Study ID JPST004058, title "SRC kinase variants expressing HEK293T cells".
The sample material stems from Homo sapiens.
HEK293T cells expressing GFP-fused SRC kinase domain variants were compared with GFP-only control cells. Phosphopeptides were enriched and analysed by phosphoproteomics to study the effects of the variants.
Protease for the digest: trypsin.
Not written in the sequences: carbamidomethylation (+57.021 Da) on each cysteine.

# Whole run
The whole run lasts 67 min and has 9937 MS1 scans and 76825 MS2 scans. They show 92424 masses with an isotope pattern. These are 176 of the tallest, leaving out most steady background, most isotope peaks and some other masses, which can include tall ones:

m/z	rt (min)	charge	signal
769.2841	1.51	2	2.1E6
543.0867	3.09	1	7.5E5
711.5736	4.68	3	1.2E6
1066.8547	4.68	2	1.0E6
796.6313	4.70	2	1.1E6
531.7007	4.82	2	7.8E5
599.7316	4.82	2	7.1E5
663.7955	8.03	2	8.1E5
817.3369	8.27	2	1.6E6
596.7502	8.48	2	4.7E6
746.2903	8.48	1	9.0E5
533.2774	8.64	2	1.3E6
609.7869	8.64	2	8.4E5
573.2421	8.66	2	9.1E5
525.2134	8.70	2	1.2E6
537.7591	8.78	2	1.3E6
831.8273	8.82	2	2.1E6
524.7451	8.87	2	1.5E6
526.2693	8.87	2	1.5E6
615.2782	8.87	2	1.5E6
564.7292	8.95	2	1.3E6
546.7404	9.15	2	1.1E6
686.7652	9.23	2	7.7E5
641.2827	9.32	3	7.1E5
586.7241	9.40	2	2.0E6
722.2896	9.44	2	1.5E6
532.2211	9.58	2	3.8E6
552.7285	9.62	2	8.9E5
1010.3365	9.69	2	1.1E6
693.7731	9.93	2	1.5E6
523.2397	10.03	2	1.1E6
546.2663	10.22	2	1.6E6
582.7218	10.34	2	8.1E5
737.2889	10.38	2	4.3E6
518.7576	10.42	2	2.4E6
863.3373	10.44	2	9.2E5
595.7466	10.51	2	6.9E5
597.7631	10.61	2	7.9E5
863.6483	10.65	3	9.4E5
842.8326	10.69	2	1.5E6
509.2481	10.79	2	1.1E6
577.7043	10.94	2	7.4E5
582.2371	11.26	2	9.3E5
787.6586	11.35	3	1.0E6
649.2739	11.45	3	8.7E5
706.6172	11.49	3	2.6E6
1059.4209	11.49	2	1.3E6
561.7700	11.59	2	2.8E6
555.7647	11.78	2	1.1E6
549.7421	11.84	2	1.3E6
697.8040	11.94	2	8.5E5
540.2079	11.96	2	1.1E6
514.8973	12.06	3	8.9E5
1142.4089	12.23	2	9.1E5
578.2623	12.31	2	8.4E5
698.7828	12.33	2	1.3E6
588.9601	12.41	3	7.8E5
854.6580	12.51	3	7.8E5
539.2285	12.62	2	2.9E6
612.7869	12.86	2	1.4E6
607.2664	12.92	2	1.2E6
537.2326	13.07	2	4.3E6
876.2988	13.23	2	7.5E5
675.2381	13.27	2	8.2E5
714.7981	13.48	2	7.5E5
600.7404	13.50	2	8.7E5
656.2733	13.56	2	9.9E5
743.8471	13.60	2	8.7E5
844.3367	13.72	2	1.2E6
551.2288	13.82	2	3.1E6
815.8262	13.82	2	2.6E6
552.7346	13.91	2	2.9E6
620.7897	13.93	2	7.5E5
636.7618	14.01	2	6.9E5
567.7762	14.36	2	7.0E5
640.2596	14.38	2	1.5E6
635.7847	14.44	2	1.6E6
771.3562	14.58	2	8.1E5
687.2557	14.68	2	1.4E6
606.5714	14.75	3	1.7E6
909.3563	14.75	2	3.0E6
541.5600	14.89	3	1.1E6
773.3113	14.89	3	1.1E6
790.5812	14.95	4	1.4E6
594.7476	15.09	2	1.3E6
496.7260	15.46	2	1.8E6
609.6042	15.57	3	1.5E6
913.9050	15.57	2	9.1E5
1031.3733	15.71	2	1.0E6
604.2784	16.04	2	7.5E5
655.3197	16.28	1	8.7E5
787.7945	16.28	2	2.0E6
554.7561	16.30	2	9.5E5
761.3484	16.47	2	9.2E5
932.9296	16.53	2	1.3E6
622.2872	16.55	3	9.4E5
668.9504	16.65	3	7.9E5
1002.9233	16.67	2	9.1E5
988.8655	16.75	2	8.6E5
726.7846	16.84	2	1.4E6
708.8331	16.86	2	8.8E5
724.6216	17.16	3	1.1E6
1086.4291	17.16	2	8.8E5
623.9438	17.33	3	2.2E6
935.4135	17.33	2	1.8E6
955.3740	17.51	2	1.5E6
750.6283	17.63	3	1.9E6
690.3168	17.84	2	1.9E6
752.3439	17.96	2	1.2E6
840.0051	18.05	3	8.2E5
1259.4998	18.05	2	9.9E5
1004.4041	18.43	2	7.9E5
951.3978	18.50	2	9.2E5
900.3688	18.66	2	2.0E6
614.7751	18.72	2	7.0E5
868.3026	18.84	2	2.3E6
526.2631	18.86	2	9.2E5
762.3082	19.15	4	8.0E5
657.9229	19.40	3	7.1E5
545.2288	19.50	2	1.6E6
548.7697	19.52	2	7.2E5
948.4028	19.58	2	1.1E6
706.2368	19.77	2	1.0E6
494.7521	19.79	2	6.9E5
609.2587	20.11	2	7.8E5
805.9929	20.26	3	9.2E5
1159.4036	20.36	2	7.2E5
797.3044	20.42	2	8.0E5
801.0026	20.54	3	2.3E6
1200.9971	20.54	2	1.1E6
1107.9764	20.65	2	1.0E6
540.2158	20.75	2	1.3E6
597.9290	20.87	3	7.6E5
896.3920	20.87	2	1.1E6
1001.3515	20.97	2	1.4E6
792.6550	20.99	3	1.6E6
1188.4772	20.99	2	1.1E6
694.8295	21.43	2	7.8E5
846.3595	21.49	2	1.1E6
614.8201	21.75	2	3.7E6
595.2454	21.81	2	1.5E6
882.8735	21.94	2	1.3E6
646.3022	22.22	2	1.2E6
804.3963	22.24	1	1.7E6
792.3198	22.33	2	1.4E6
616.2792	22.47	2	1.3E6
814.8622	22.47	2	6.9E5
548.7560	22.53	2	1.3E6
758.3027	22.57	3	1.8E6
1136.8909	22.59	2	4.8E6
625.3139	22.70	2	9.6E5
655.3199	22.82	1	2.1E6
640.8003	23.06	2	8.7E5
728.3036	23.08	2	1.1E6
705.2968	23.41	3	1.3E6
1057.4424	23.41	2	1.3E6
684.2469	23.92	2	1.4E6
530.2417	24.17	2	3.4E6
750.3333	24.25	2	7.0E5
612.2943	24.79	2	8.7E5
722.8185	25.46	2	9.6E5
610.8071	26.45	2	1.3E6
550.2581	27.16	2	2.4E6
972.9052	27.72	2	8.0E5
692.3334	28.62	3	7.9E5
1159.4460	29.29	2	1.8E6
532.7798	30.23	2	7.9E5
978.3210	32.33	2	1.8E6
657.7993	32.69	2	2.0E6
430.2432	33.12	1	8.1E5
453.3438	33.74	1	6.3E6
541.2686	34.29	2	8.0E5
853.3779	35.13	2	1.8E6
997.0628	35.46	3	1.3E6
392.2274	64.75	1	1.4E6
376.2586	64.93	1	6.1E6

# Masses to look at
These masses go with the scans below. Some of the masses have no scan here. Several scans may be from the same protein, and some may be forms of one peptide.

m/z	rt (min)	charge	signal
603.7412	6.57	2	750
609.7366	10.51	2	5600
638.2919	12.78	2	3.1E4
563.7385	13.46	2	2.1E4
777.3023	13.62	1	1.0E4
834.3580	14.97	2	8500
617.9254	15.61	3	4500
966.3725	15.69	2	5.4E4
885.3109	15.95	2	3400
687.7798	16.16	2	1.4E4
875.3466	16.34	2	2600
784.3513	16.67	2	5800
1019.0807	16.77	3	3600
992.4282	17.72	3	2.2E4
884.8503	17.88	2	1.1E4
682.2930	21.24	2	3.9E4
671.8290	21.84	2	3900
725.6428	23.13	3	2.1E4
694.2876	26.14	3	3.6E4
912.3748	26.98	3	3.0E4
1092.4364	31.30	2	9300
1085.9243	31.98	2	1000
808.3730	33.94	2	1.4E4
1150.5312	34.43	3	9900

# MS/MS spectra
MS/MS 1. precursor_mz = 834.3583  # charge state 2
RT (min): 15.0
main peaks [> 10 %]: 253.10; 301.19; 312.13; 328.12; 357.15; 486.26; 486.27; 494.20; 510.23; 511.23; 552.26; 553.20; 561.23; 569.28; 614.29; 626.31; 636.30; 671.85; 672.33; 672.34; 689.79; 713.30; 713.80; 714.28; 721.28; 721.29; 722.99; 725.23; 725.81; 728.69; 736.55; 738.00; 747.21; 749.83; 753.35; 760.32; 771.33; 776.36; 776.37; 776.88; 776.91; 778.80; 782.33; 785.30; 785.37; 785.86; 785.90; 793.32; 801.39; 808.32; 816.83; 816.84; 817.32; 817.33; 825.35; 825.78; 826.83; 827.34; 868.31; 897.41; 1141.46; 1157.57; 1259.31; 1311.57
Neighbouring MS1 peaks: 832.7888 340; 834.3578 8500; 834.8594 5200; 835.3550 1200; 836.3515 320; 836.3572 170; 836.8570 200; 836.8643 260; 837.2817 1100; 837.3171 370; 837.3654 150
Peak labels: 301.19 y3, 486.27 y5, 672.33 y7, 1141.46 y12, 1311.57 y14, 713.30 y16^2, 357.15 b4, 614.29 b7, 868.31 b9, 510.23 b6-NH3, 785.37 parent-H3PO4^2, 825.35 parent-H2O^2, 713.80 y16^2 isotope
Putative peptide: NQGGGLSSS[Phospho]GAGEGQGPK
Confidence: medium, 65%
Other candidates: NQGGGLSS[Phospho]SGAGEGQGPK (very low, 20%)
The fragments leave the site open.
Source protein: Bifunctional glutamate/proline--tRNA ligase (EPRS1, P07814)

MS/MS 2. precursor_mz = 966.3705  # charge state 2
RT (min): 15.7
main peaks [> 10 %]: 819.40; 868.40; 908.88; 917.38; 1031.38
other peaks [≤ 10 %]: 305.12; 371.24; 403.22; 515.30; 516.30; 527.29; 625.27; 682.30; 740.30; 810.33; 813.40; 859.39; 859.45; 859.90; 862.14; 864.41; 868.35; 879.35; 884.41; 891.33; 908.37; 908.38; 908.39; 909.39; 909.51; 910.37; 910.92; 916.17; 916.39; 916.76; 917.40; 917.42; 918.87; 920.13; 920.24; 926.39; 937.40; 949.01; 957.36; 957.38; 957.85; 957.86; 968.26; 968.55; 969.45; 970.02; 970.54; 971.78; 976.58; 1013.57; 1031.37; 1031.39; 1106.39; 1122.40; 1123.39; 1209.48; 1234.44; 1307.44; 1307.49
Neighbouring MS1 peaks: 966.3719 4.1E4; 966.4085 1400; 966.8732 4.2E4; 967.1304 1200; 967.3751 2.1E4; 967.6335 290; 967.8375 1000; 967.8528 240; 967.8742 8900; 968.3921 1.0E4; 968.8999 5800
Peak labels: 371.24 y3, 625.27 y5, 740.30 y6, 868.35 y7, 1122.40 y9, 879.35 y14^2, 515.30 b5, 682.30 b6, 1307.49 b11, 527.29 y5-H3PO4, 937.40 y8-H3PO4, 1209.48 b11-H3PO4, 917.38 parent-H3PO4^2, 957.36 parent-H2O^2, 957.85 parent-NH3^2, 957.86 parent-H2O^2 isotope
Putative peptide: SSARLS[Phospho]QSS[Phospho]QDSS[Phospho]PVR
Confidence: low, 45%
Other candidates: SSARLS[Phospho]QS[Phospho]SQDSS[Phospho]PVR (very low, 20%); SSARLS[Phospho]QSS[Phospho]QDS[Phospho]SPVR (very low, 15%); SSARLS[Phospho]QS[Phospho]SQDS[Phospho]SPVR (very low, 5%)
The fragments leave the site open.
Source protein: Histone acetyltransferase KAT7 (KAT7, O95251)

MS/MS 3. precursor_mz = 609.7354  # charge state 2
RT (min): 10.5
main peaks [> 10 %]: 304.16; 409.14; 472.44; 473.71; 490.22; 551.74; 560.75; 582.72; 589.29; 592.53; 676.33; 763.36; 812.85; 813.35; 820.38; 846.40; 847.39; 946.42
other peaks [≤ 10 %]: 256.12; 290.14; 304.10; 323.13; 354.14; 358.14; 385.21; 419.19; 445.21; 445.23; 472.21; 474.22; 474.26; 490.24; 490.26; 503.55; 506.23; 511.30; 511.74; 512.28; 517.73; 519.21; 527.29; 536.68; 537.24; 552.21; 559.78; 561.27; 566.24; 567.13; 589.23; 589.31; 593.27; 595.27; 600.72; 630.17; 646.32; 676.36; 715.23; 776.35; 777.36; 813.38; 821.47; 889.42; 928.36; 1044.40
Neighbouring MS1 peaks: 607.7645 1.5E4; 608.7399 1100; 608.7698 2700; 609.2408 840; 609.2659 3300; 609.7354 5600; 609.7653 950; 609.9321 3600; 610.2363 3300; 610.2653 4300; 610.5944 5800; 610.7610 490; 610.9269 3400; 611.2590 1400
Peak labels: 419.19 y3, 490.22 y4, 589.29 y5, 676.33 y6, 763.36 y7, 820.38 y8, 1044.40 y10, 630.17 b7, 472.21 y4-H2O, 445.21 y9-H3PO4^2, 946.42 y10-H3PO4, 473.71 y10-H3PO4^2, 358.14 b5-H3PO4, 560.75 parent-H3PO4^2, 600.72 parent-H2O^2
Putative peptide: SSGS[Phospho]GSSVADER
Confidence: high, 98%
Other candidates: none close
Source protein: GRB2-associated-binding protein 1 (GAB1, Q13480)

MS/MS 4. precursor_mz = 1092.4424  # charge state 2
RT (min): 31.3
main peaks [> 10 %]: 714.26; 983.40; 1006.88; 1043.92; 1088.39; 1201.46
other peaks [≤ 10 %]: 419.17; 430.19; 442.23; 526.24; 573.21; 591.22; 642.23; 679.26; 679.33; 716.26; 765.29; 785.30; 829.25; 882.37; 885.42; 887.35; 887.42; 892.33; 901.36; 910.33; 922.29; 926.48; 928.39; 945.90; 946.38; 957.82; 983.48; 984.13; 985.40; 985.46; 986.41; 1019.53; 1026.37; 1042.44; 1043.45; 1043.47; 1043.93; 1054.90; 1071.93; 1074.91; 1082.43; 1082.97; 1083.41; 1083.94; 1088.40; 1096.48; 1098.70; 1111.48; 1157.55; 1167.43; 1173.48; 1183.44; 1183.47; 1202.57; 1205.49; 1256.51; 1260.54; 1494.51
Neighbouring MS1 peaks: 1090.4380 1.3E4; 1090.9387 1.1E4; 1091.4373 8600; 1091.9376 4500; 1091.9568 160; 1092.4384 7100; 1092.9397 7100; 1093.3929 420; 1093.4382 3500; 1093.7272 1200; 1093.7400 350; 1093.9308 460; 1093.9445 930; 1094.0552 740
Peak labels: 714.26 y6, 785.30 y7, 983.40 y9, 1096.48 y10, 1256.51 y11, 591.22 b6, 765.29 b8, 1088.39 b10, 1201.46 b11, 885.42 y9-H3PO4, 573.21 b6-H2O, 910.33 b9-H2O, 1183.47 b11-H2O, 1043.45 parent-H3PO4^2, 1083.94 parent-NH3^2
Putative peptide: TASDTDSSYCIPTAGMS[Phospho]PSR
Confidence: medium, 70%
Other candidates: TASDTDSSYCIPTAGMSPS[Phospho]R (very low, 20%)
The fragments leave the site open.
Source protein: GRB2-associated-binding protein 1 (GAB1, Q13480)

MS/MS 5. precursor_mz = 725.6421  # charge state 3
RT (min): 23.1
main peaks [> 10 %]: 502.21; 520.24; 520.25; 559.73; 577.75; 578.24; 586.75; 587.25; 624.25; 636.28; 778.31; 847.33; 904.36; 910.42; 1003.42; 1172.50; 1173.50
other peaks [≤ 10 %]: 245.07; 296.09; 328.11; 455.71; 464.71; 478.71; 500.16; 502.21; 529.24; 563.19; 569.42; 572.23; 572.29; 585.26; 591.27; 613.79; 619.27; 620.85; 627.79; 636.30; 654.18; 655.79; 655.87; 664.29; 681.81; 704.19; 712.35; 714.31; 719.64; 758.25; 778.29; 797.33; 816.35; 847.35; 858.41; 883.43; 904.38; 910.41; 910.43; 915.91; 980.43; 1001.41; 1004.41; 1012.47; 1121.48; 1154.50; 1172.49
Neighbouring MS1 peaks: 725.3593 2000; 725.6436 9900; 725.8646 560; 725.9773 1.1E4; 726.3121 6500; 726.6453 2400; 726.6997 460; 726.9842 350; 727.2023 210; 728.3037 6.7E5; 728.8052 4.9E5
Peak labels: no assignments
Putative peptide: unknown

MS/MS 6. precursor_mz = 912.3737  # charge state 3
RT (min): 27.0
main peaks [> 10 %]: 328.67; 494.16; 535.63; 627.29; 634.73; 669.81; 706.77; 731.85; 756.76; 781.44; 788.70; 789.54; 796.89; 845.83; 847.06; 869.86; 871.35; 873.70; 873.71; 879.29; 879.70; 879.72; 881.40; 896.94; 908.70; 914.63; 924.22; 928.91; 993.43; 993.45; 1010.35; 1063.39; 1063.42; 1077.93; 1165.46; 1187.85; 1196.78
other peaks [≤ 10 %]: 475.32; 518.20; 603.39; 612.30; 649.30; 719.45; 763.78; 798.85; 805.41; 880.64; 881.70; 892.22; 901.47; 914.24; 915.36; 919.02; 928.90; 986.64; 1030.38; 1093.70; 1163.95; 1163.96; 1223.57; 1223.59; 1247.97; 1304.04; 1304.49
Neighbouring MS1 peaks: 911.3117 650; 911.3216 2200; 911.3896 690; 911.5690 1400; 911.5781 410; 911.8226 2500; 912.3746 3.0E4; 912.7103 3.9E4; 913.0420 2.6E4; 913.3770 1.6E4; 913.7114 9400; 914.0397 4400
Peak labels: 475.32 y4, 603.39 y5, 1223.59 y10, 612.30 y10^2, 669.81 y11^2, 798.85 y13^2, 928.91 y15^2, 993.43 y16^2, 1163.96 y19^2, 879.29 b7, 634.73 b10^2, 756.76 b12^2, 845.83 b14-H3PO4^2, 879.72 parent-H3PO4^3
Putative peptide: KLS[Phospho]S[Phospho]SSEPYEEDEFNDDQSIKK
Confidence: very low, 25%
Other candidates: KLS[Phospho]SS[Phospho]SEPYEEDEFNDDQSIKK (very low, 20%); KLS[Phospho]SSS[Phospho]EPYEEDEFNDDQSIKK (very low, 20%); KLSS[Phospho]S[Phospho]SEPYEEDEFNDDQSIKK (very low, 10%)
The fragments leave the site open.
Source protein: SWI/SNF-related matrix-associated actin-dependent regulator of chromatin subfamily A containing DEAD/H box 1 (SMARCAD1, Q9H4L7), if the peptide is right

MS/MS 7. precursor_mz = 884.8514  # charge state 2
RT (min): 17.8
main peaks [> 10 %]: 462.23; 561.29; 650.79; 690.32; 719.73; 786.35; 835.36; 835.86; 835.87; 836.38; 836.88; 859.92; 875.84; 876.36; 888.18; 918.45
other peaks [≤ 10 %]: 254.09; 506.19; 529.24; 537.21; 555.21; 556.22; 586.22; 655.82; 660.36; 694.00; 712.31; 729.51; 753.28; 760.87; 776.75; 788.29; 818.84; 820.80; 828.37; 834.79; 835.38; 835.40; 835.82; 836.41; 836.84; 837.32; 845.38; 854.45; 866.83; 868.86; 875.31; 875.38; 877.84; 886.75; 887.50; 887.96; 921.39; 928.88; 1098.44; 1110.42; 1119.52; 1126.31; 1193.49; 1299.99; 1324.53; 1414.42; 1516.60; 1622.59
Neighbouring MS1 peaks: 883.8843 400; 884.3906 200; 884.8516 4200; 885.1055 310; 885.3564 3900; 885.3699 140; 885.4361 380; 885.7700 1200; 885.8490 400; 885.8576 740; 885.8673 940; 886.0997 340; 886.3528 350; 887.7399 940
Peak labels: 462.23 y4, 561.29 y5, 660.36 y6, 918.45 y8, 1516.60 y13, 555.21 b5, 1622.59 b14, 1324.53 y11-H2O, 537.21 b5-H2O, 753.28 b7-H3PO4, 506.19 b9-H3PO4^2, 1110.42 b10-H3PO4, 835.86 parent-H3PO4^2, 875.84 parent-H2O^2
Putative peptide: DHSSQS[Phospho]EEEVVEGEK
Confidence: medium, 65%
Other candidates: DHSS[Phospho]QSEEEVVEGEK (very low, 15%); DHS[Phospho]SQSEEEVVEGEK (very low, 15%)
The fragments leave the site open.
Source protein: BCL2/adenovirus E1B 19 kDa protein-interacting protein 3-like (BNIP3L, O60238)

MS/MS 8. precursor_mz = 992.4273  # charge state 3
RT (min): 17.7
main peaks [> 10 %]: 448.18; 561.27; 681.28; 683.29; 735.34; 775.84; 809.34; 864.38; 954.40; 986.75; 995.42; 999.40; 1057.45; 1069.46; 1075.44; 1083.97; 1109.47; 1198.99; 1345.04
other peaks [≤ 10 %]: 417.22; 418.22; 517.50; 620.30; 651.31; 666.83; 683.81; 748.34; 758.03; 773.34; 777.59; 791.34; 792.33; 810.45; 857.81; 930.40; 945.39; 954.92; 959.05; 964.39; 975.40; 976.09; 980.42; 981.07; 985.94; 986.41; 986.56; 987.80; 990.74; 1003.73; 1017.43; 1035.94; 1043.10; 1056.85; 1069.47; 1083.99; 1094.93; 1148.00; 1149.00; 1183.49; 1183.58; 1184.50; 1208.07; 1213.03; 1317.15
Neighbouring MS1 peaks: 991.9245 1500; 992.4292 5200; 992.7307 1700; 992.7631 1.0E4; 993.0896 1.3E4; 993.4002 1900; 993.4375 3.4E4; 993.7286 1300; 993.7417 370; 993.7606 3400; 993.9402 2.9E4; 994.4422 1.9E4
Peak labels: 417.22 y4, 561.27 y6, 735.34 y8, 864.38 y9, 995.42 y10, 1109.47 y11, 683.29 y13^2, 775.84 y15^2, 1083.97 y20^2, 1148.00 y21^2, 681.28 b6, 809.34 b7, 1069.46 b9, 1183.49 b10, 945.39 y18-NH3^2, 1075.44 y20-NH3^2, 448.18 b4-H2O, 791.34 b7-H2O, 986.41 parent-H2O^3, 986.75 parent-NH3^3
Putative peptide: QSSYSQQPYNNQGQQQNMESSGSQGGR
Confidence: fairly high, 90%
Other candidates: none close
Source protein: TATA-binding protein-associated factor 2N (TAF15, Q92804)

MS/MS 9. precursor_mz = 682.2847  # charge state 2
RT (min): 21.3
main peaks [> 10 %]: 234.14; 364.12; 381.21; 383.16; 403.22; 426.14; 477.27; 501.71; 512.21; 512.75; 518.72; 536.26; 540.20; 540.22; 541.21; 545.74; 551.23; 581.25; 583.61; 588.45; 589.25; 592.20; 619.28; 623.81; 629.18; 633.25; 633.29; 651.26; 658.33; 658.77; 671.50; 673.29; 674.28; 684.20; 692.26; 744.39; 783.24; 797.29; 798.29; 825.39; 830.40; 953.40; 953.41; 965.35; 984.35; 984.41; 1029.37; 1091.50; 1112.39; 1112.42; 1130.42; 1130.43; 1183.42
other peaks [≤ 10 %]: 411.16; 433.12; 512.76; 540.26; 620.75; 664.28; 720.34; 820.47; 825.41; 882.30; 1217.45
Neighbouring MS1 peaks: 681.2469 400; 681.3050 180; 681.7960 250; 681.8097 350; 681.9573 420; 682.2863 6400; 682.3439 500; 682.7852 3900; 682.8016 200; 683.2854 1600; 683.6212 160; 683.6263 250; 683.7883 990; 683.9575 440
Peak labels: 234.14 y2, 381.21 y3, 953.40 y7, 545.74 y8^2, 589.25 y9^2, 411.16 b4, 540.20 b5, 783.24 b6, 882.30 b7, 1130.42 b9, 1217.45 b10, 965.35 b8-H2O, 1112.42 b9-H2O, 383.16 a4, 512.21 a5, 633.29 parent-H3PO4^2, 673.29 parent-H2O^2
Putative peptide: GESHEY[Phospho]VTFSK
Confidence: high, 99%
Other candidates: none close
Source protein: Zinc finger protein Rlf (RLF, Q13129)

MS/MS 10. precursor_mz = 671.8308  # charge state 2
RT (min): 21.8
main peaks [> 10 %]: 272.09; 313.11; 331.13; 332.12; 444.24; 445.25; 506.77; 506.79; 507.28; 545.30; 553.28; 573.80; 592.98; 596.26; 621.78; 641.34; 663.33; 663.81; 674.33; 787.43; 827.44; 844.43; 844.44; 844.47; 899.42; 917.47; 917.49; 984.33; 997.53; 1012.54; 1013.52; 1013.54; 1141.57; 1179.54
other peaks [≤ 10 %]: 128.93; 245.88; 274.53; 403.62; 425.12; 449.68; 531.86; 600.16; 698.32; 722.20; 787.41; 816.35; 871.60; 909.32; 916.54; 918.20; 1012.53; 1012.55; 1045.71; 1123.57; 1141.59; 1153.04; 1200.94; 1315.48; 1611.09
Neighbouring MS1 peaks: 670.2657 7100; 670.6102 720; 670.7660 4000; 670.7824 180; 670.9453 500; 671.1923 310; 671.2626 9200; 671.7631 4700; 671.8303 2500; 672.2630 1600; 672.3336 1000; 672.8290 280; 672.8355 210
Peak labels: 444.24 y4, 545.30 y5, 674.33 y6, 787.41 y7, 844.44 y8, 1012.53 y10, 506.77 y10^2, 1141.57 y11, 331.13 b3, 899.42 b9, 1123.57 y11-H2O, 313.11 b3-H2O, 1179.54 b12-NH3
Putative peptide: NSEPAGLETPEAK
Confidence: high, 99%
Other candidates: none close
Source protein: Bifunctional glutamate/proline--tRNA ligase (EPRS1, P07814)

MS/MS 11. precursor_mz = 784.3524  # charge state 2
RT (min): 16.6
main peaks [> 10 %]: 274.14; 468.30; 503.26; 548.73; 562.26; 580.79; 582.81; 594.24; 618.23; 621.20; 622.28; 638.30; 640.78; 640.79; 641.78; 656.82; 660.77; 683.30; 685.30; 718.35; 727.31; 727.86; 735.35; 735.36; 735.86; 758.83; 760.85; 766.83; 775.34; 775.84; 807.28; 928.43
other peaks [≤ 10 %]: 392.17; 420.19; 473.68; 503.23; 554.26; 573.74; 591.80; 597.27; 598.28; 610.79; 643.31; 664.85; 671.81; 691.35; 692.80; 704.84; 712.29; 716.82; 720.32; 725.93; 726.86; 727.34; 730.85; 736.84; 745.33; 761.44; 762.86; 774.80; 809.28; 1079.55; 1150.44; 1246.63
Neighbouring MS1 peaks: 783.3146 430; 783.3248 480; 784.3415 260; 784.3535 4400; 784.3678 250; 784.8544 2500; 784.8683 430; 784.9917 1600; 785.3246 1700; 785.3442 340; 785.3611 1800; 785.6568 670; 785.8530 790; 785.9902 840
Peak labels: 727.34 y6, 928.43 y8, 597.27 y10^2, 640.79 y11^2, 503.23 b4, 727.31 b6, 1150.44 b9, 591.80 y11-H3PO4^2, 622.28 b5-H2O, 735.36 parent-H3PO4^2, 775.34 parent-H2O^2, 775.84 parent-NH3^2, 735.86 parent-H3PO4^2 isotope
Putative peptide: WTSQHSNT[Phospho]QTLGK
Confidence: low, 50%
Other candidates: WTSQHS[Phospho]NTQTLGK (very low, 25%); WTSQHSNTQT[Phospho]LGK (very low, 20%)
The fragments leave the site open.
Source protein: La-related protein 1 (LARP1, Q6PKG0)

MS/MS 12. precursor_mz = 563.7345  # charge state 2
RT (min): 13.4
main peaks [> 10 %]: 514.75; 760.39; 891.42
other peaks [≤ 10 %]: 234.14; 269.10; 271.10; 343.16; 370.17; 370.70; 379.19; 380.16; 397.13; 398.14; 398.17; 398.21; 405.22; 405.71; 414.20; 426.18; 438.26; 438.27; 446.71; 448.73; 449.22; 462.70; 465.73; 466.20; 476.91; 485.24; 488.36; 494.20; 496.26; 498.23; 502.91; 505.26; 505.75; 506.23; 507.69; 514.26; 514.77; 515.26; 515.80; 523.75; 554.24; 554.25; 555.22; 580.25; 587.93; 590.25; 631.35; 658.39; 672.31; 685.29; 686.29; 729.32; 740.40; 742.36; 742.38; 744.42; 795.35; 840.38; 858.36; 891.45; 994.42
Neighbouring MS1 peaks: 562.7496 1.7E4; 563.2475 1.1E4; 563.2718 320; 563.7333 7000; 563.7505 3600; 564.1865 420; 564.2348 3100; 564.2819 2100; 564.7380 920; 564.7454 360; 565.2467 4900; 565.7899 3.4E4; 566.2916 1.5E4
Peak labels: 234.14 y2, 729.32 y6, 858.36 y7, 269.10 b2, 398.14 b3, 631.35 y6-H3PO4, 760.39 y7-H3PO4, 891.42 y8-H3PO4, 580.25 b5-H3PO4, 795.35 b7-H3PO4, 398.17 b7-H3PO4^2, 514.75 parent-H3PO4^2, 555.22 parent-NH3^2
Putative peptide: HMES[Phospho]LSQSK
Confidence: low, 40%
Other candidates: HMESLS[Phospho]QSK (very low, 35%); HMESLSQS[Phospho]K (very low, 25%)
The fragments leave the site open.
Source protein: Enhancer of mRNA-decapping protein 3 (EDC3, Q96F86)

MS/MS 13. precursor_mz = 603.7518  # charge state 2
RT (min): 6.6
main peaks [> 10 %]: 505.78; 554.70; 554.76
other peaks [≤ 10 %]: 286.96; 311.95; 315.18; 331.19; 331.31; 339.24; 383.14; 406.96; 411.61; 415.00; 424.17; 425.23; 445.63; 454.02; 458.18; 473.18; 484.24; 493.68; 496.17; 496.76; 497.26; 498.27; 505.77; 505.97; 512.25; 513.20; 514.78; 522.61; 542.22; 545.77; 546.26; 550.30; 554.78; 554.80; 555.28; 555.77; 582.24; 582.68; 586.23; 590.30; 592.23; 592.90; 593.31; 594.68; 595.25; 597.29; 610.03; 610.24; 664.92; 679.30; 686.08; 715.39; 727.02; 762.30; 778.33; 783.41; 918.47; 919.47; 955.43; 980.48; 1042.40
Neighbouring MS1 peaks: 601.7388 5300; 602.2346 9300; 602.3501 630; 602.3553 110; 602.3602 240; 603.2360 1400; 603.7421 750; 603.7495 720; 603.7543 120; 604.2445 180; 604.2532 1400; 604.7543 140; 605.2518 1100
Peak labels: 331.19 y3, 610.24 b5, 425.23 b4-H3PO4, 512.25 b5-H3PO4, 592.23 b5-H2O, 778.33 b7-H3PO4, 582.24 a5, 554.76 parent-H3PO4^2, 595.25 parent-NH3^2
Putative peptide: ARS[Phospho]QSVS[Phospho]PSK
Confidence: medium, 65%
Other candidates: ARSQS[Phospho]VS[Phospho]PSK (very low, 20%)
The fragments leave the site open.
Source protein: Splicing factor, suppressor of white-apricot homolog (SFSWAP, Q12872)

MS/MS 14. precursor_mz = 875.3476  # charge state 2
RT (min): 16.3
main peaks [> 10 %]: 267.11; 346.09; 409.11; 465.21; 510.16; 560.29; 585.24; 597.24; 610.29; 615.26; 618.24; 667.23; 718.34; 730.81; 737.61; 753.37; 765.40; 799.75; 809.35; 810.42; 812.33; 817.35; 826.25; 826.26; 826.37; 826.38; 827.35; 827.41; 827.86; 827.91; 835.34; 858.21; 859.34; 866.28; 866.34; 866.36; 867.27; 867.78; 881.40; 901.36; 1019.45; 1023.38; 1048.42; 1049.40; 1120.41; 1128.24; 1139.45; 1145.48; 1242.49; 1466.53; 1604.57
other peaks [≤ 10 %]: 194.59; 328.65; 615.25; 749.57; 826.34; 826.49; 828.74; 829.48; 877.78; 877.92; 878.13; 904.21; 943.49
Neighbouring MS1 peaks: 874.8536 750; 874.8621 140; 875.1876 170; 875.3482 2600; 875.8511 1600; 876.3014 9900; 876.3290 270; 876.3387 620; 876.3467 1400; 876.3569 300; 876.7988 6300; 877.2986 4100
Peak labels: 465.21 y4, 881.40 y8, 267.11 b2, 615.25 b5, 560.29 y5-H2O, 1466.53 y13-NH3, 597.24 b5-H2O, 826.37 parent-H3PO4^2, 866.34 parent-H2O^2
Putative peptide: EHQGYS[Phospho]SESSICASK
Confidence: low, 50%
Other candidates: EHQGYSS[Phospho]ESSICASK (very low, 30%)
The fragments leave the site open.
Source protein: Zinc finger protein Rlf (RLF, Q13129), if the peptide is right

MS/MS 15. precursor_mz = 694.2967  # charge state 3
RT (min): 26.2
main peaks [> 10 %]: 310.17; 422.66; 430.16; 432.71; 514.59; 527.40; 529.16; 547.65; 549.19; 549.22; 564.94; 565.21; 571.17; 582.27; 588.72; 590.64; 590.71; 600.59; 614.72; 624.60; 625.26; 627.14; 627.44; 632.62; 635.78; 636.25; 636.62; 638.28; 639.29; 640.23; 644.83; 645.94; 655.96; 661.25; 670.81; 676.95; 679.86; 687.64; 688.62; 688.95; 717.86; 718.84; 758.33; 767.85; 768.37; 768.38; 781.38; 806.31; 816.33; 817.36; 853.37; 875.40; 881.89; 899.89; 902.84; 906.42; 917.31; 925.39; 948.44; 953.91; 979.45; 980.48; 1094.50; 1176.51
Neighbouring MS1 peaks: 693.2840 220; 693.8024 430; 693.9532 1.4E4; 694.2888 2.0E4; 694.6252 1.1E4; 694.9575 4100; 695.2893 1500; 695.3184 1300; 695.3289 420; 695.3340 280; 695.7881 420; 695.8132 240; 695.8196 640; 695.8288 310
Peak labels: 1176.51 y9, 638.28 y10^2, 817.36 y13^2, 881.89 y14^2, 925.39 y15^2, 953.91 y16^2, 549.22 b6, 806.31 b8, 432.71 y7-H3PO4^2, 979.45 y8-H3PO4, 758.33 y12-NH3^2, 768.37 y13-H3PO4^2, 948.44 y17-H3PO4^2, 430.16 b5-H2O, 688.62 parent-NH3^3, 688.95 parent-NH3^3 isotope
Putative peptide: SSGSETEQVVDFS[Phospho]DRETK
Confidence: medium, 75%
Other candidates: SSGSETEQVVDFSDRET[Phospho]K (very low, 25%)
The fragments leave the site open.
Source protein: Histone acetyltransferase KAT7 (KAT7, O95251)

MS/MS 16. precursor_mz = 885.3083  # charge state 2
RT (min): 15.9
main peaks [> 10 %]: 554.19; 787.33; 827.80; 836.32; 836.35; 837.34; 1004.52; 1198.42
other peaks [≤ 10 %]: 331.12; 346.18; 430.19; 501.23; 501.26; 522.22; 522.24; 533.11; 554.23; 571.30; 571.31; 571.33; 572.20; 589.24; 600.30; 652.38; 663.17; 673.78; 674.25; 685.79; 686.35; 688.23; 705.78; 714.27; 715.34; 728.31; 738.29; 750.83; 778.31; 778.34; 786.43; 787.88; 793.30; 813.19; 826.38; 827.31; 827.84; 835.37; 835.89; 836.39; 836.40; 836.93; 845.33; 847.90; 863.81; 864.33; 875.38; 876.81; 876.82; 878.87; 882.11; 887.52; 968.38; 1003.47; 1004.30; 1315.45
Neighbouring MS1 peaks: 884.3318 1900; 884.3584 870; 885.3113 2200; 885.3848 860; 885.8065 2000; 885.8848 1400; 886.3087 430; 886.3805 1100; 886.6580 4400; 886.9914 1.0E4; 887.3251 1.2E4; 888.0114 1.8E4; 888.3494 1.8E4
Peak labels: 572.20 y4, 571.31 b5, 968.38 b8, 1198.42 b10, 554.19 y4-H2O, 589.24 y5-H3PO4, 836.32 parent-H3PO4^2, 876.81 parent-NH3^2
Putative peptide: VKLDDDS[Phospho]DDDEES[Phospho]K
Confidence: fairly high, 90%
Other candidates: none close
Source protein: Splicing factor, suppressor of white-apricot homolog (SFSWAP, Q12872)

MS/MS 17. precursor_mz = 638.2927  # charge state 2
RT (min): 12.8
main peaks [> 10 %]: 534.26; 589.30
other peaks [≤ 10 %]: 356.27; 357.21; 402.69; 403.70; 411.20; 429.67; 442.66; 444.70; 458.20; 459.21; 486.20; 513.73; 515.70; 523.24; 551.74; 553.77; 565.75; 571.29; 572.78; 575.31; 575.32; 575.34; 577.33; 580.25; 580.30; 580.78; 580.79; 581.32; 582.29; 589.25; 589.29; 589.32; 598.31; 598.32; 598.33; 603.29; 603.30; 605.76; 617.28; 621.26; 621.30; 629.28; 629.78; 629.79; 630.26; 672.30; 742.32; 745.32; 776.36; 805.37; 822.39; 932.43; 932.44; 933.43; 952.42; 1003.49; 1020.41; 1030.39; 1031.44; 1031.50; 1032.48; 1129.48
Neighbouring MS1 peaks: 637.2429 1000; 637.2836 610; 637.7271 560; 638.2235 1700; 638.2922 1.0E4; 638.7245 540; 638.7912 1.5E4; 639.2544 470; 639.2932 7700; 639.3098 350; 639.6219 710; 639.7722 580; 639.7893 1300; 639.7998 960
Peak labels: 575.32 y5, 742.32 y6, 1020.41 y8, 534.26 b4, 1030.39 b8, 515.70 b8^2, 1129.48 b9, 357.21 y3-NH3, 580.25 y9-NH3^2, 603.29 b5-H3PO4, 402.69 b7-H3PO4^2, 442.66 b7-H2O^2, 932.43 b8-H3PO4, 1031.50 b9-H3PO4, 589.30 parent-H3PO4^2, 629.28 parent-H2O^2, 629.78 parent-NH3^2
Putative peptide: VRYDS[Phospho]SNQVK
Confidence: low, 60%
Other candidates: VRYDSS[Phospho]NQVK (low, 40%)
The fragments leave the site open.
Source protein: Methyl-CpG-binding domain protein 3 (MBD3, O95983)

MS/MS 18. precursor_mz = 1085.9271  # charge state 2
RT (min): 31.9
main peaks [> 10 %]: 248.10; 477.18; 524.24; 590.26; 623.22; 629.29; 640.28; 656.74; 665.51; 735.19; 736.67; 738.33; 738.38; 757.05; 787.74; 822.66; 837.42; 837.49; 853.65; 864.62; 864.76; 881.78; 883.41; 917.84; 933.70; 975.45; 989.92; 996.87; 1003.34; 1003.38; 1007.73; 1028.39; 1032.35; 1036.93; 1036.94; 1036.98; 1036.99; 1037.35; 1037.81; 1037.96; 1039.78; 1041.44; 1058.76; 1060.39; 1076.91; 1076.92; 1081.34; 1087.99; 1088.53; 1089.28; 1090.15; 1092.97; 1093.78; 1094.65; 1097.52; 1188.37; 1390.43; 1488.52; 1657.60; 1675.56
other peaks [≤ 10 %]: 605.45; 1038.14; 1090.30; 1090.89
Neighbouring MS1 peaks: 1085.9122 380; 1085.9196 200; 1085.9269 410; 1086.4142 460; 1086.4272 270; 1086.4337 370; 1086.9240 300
Peak labels: 524.24 y4, 738.33 y6, 837.42 y7, 1188.37 b10-H2O, 1036.93 parent-H3PO4^2, 1076.92 parent-H2O^2
Putative peptide: [Gln->pyro-Glu]-QTRS[Phospho]S[Phospho]GSETEQVVDFSDR
Confidence: very low, 10%
Other candidates: [Gln->pyro-Glu]-QTRS[Phospho]SGS[Phospho]ETEQVVDFSDR (very low, 5%); [Gln->pyro-Glu]-QTRS[Phospho]SGSET[Phospho]EQVVDFSDR (very low, 5%); [Gln->pyro-Glu]-QTRSS[Phospho]GS[Phospho]ETEQVVDFSDR (very low, 5%)
The fragments leave the site open.
Source protein: Histone acetyltransferase KAT7 (KAT7, O95251), if the peptide is right

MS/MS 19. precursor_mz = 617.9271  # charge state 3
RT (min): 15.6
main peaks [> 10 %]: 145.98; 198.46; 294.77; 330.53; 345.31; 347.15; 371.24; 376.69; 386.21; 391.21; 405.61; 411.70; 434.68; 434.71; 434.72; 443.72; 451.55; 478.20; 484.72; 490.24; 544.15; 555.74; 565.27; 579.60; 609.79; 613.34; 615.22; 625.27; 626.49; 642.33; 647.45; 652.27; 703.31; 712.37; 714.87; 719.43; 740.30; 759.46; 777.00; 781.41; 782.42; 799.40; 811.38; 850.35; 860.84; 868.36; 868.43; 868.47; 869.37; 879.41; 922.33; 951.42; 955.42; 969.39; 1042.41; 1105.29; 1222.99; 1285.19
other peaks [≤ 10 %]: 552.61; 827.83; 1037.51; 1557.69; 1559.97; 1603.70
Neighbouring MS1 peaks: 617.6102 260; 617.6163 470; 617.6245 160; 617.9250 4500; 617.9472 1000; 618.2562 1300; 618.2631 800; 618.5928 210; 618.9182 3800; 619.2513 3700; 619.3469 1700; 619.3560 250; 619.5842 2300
Peak labels: 371.24 y3, 625.27 y5, 740.30 y6, 868.36 y7, 434.68 y7^2, 478.20 y8^2, 1042.41 y9, 642.33 y6-H3PO4, 850.35 y7-H2O, 714.87 y13-H3PO4^2, 712.37 b7-H3PO4, 799.40 b8-H3PO4, 443.72 b9-H3PO4^2, 565.27 b11-H3PO4^2
Putative peptide: S[Phospho]SARLSQSSQDSS[Phospho]PVR
Confidence: medium, 70%
Other candidates: SS[Phospho]ARLSQSSQDSS[Phospho]PVR (very low, 10%); S[Phospho]SARLSQSSQDS[Phospho]SPVR (very low, 5%)
The fragments leave the site open.
Source protein: Histone acetyltransferase KAT7 (KAT7, O95251)

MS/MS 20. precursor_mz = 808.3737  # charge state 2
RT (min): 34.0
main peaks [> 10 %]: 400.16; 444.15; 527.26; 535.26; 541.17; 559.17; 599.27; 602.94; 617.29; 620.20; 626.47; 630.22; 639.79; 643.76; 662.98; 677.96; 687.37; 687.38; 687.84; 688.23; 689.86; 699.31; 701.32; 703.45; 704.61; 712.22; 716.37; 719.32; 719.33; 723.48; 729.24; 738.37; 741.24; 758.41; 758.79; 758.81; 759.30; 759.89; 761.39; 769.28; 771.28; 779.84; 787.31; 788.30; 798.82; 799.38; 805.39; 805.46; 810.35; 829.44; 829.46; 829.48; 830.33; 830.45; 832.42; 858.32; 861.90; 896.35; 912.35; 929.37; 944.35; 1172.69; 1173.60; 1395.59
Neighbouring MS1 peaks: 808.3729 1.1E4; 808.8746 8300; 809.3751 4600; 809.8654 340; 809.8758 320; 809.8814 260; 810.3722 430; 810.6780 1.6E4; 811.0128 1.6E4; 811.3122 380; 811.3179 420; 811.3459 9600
Peak labels: 687.38 y6, 758.41 y7, 829.46 y8, 444.15 b3, 559.17 b4, 688.23 b5, 787.31 b6, 858.32 b7, 929.37 b8, 699.31 y12-H2O^2, 541.17 b4-H2O, 769.28 b6-H2O, 759.30 a6, 830.33 a7, 799.38 parent-H2O^2
Putative peptide: SLY[Phospho]DEVAAQGEVVR
Confidence: fairly high, 90%
Other candidates: none close
Source protein: Bifunctional glutamate/proline--tRNA ligase (EPRS1, P07814)

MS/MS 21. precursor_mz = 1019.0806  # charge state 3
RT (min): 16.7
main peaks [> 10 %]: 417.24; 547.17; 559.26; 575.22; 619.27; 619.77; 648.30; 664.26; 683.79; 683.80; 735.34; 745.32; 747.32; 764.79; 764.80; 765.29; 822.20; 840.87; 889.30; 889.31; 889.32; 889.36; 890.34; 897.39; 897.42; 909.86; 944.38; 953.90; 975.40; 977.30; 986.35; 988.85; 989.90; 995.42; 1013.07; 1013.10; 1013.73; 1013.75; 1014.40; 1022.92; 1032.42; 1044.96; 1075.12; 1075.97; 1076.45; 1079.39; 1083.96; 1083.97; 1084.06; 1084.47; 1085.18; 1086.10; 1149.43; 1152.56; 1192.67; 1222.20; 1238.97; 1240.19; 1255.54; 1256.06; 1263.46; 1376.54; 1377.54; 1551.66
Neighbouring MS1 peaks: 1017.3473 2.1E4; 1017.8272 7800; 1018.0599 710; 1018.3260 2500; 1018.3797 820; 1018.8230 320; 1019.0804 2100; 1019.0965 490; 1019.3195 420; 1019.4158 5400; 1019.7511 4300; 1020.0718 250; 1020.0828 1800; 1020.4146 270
Relative to scan 8, this peptide measures about 79.96 Da heavier. Shared peaks include that scan's y8, y10 and y20^2. Moved by the same mass: scan 8's b7 to 889.31, b9 to 1149.43, b10 to 1263.46.
Peak labels: 648.30 y7, 735.34 y8, 995.42 y10, 619.27 y12^2, 747.32 y14^2, 953.90 y18^2, 1083.96 y20^2, 1255.54 y23^2, 889.31 b7, 986.35 b8, 1149.43 b9, 1263.46 b10, 1013.07 parent-H2O^3, 619.77 y12^2 isotope, 1084.47 y20^2 isotope
Putative peptide: QSSY[Phospho]SQQPYNNQGQQQNMESSGSQGGR
Confidence: medium, 80%
Other candidates: QSSYSQQPY[Phospho]NNQGQQQNMESSGSQGGR (very low, 5%)
The fragments leave the site open.
Source protein: TATA-binding protein-associated factor 2N (TAF15, Q92804)

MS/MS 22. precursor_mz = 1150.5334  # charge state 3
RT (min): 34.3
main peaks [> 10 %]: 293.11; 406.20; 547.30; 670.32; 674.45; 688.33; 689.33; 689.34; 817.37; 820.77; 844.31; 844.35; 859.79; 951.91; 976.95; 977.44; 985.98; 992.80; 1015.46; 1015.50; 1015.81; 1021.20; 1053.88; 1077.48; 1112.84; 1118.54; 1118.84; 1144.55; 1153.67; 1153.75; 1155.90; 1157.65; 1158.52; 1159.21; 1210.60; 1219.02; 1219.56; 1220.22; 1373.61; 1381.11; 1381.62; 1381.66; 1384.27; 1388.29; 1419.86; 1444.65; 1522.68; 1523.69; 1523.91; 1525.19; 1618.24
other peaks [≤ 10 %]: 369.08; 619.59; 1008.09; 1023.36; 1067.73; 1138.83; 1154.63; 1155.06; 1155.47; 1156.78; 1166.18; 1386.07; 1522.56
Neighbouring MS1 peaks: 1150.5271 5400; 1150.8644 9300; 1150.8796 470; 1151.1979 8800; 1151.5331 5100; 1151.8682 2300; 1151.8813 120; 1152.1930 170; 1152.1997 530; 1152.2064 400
Peak labels: 1381.62 y26^2, 1522.68 y29^2, 1015.46 y29^3, 293.11 b2, 406.20 b3, 688.33 b6, 1210.60 b11, 977.44 y9-H2O, 1219.02 y23-H2O^2, 670.32 b6-H2O, 1219.56 b23-NH3^2
Putative peptide: EYIPGQPPLSQSSDSSPTRNSEPAGLET[Phospho]PEAK
Confidence: low, 45%
Other candidates: none close
Source protein: Bifunctional glutamate/proline--tRNA ligase (EPRS1, P07814), if the peptide is right

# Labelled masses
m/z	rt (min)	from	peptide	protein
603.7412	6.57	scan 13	ARS[Phospho]QSVS[Phospho]PSK (site uncertain)	SFSWAP
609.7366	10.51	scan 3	SSGS[Phospho]GSSVADER	GAB1
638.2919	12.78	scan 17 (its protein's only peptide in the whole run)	VRYDS[Phospho]SNQVK (site uncertain)	MBD3 (rests on one peptide)
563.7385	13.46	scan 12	HMES[Phospho]LSQSK (site uncertain)	EDC3
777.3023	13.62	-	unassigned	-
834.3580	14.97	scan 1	NQGGGLSSS[Phospho]GAGEGQGPK (site uncertain)	EPRS1
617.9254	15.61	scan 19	S[Phospho]SARLSQSSQDSS[Phospho]PVR (site uncertain)	KAT7
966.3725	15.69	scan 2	SSARLS[Phospho]QSS[Phospho]QDSS[Phospho]PVR (site uncertain)	KAT7
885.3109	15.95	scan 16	VKLDDDS[Phospho]DDDEES[Phospho]K	SFSWAP
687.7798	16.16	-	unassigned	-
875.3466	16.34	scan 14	EHQGYS[Phospho]SESSICASK (uncertain)	RLF, if the peptide is right
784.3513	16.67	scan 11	WTSQHSNT[Phospho]QTLGK (site uncertain)	LARP1
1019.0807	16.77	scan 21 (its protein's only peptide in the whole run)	QSSY[Phospho]SQQPYNNQGQQQNMESSGSQGGR (site uncertain)	TAF15 (rests on one peptide)
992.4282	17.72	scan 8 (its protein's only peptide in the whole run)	QSSYSQQPYNNQGQQQNMESSGSQGGR	TAF15 (rests on one peptide)
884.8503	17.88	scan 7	DHSSQS[Phospho]EEEVVEGEK (site uncertain)	BNIP3L
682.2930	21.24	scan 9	GESHEY[Phospho]VTFSK	RLF
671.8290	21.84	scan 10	NSEPAGLETPEAK	EPRS1
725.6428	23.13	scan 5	unassigned	-
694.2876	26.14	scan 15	SSGSETEQVVDFS[Phospho]DRETK (site uncertain)	KAT7
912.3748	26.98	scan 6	KLS[Phospho]S[Phospho]SSEPYEEDEFNDDQSIKK (only a guess)	SMARCAD1, if the peptide is right
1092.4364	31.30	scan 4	TASDTDSSYCIPTAGMS[Phospho]PSR (site uncertain)	GAB1
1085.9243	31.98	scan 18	[Gln->pyro-Glu]-QTRS[Phospho]S[Phospho]GSETEQVVDFSDR (only a guess)	KAT7, if the peptide is right
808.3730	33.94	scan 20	SLY[Phospho]DEVAAQGEVVR	EPRS1
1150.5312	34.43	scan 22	EYIPGQPPLSQSSDSSPTRNSEPAGLET[Phospho]PEAK (only a guess)	EPRS1, if the peptide is right

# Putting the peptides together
- Scans 1, 10 and 20: 3 peptides of Bifunctional glutamate/proline--tRNA ligase (EPRS1, P07814). These scans cover residues 825-838, 890-902 and 992-1009 of its 1512 residues. Scan 22 may belong here too.
- Scans 2, 15 and 19: 2 peptides of Histone acetyltransferase KAT7 (KAT7, O95251). These scans cover residues 45-60 and 99-116 of its 611 residues. Scan 18 may belong here too.
- Scans 3 and 4: 2 peptides of GRB2-associated-binding protein 1 (GAB1, Q13480). These scans cover residues 365-384 and 645-656 of its 694 residues.
- Scans 13 and 16: 2 peptides of Splicing factor, suppressor of white-apricot homolog (SFSWAP, Q12872). These scans cover residues 598-611 and 864-873 of its 951 residues.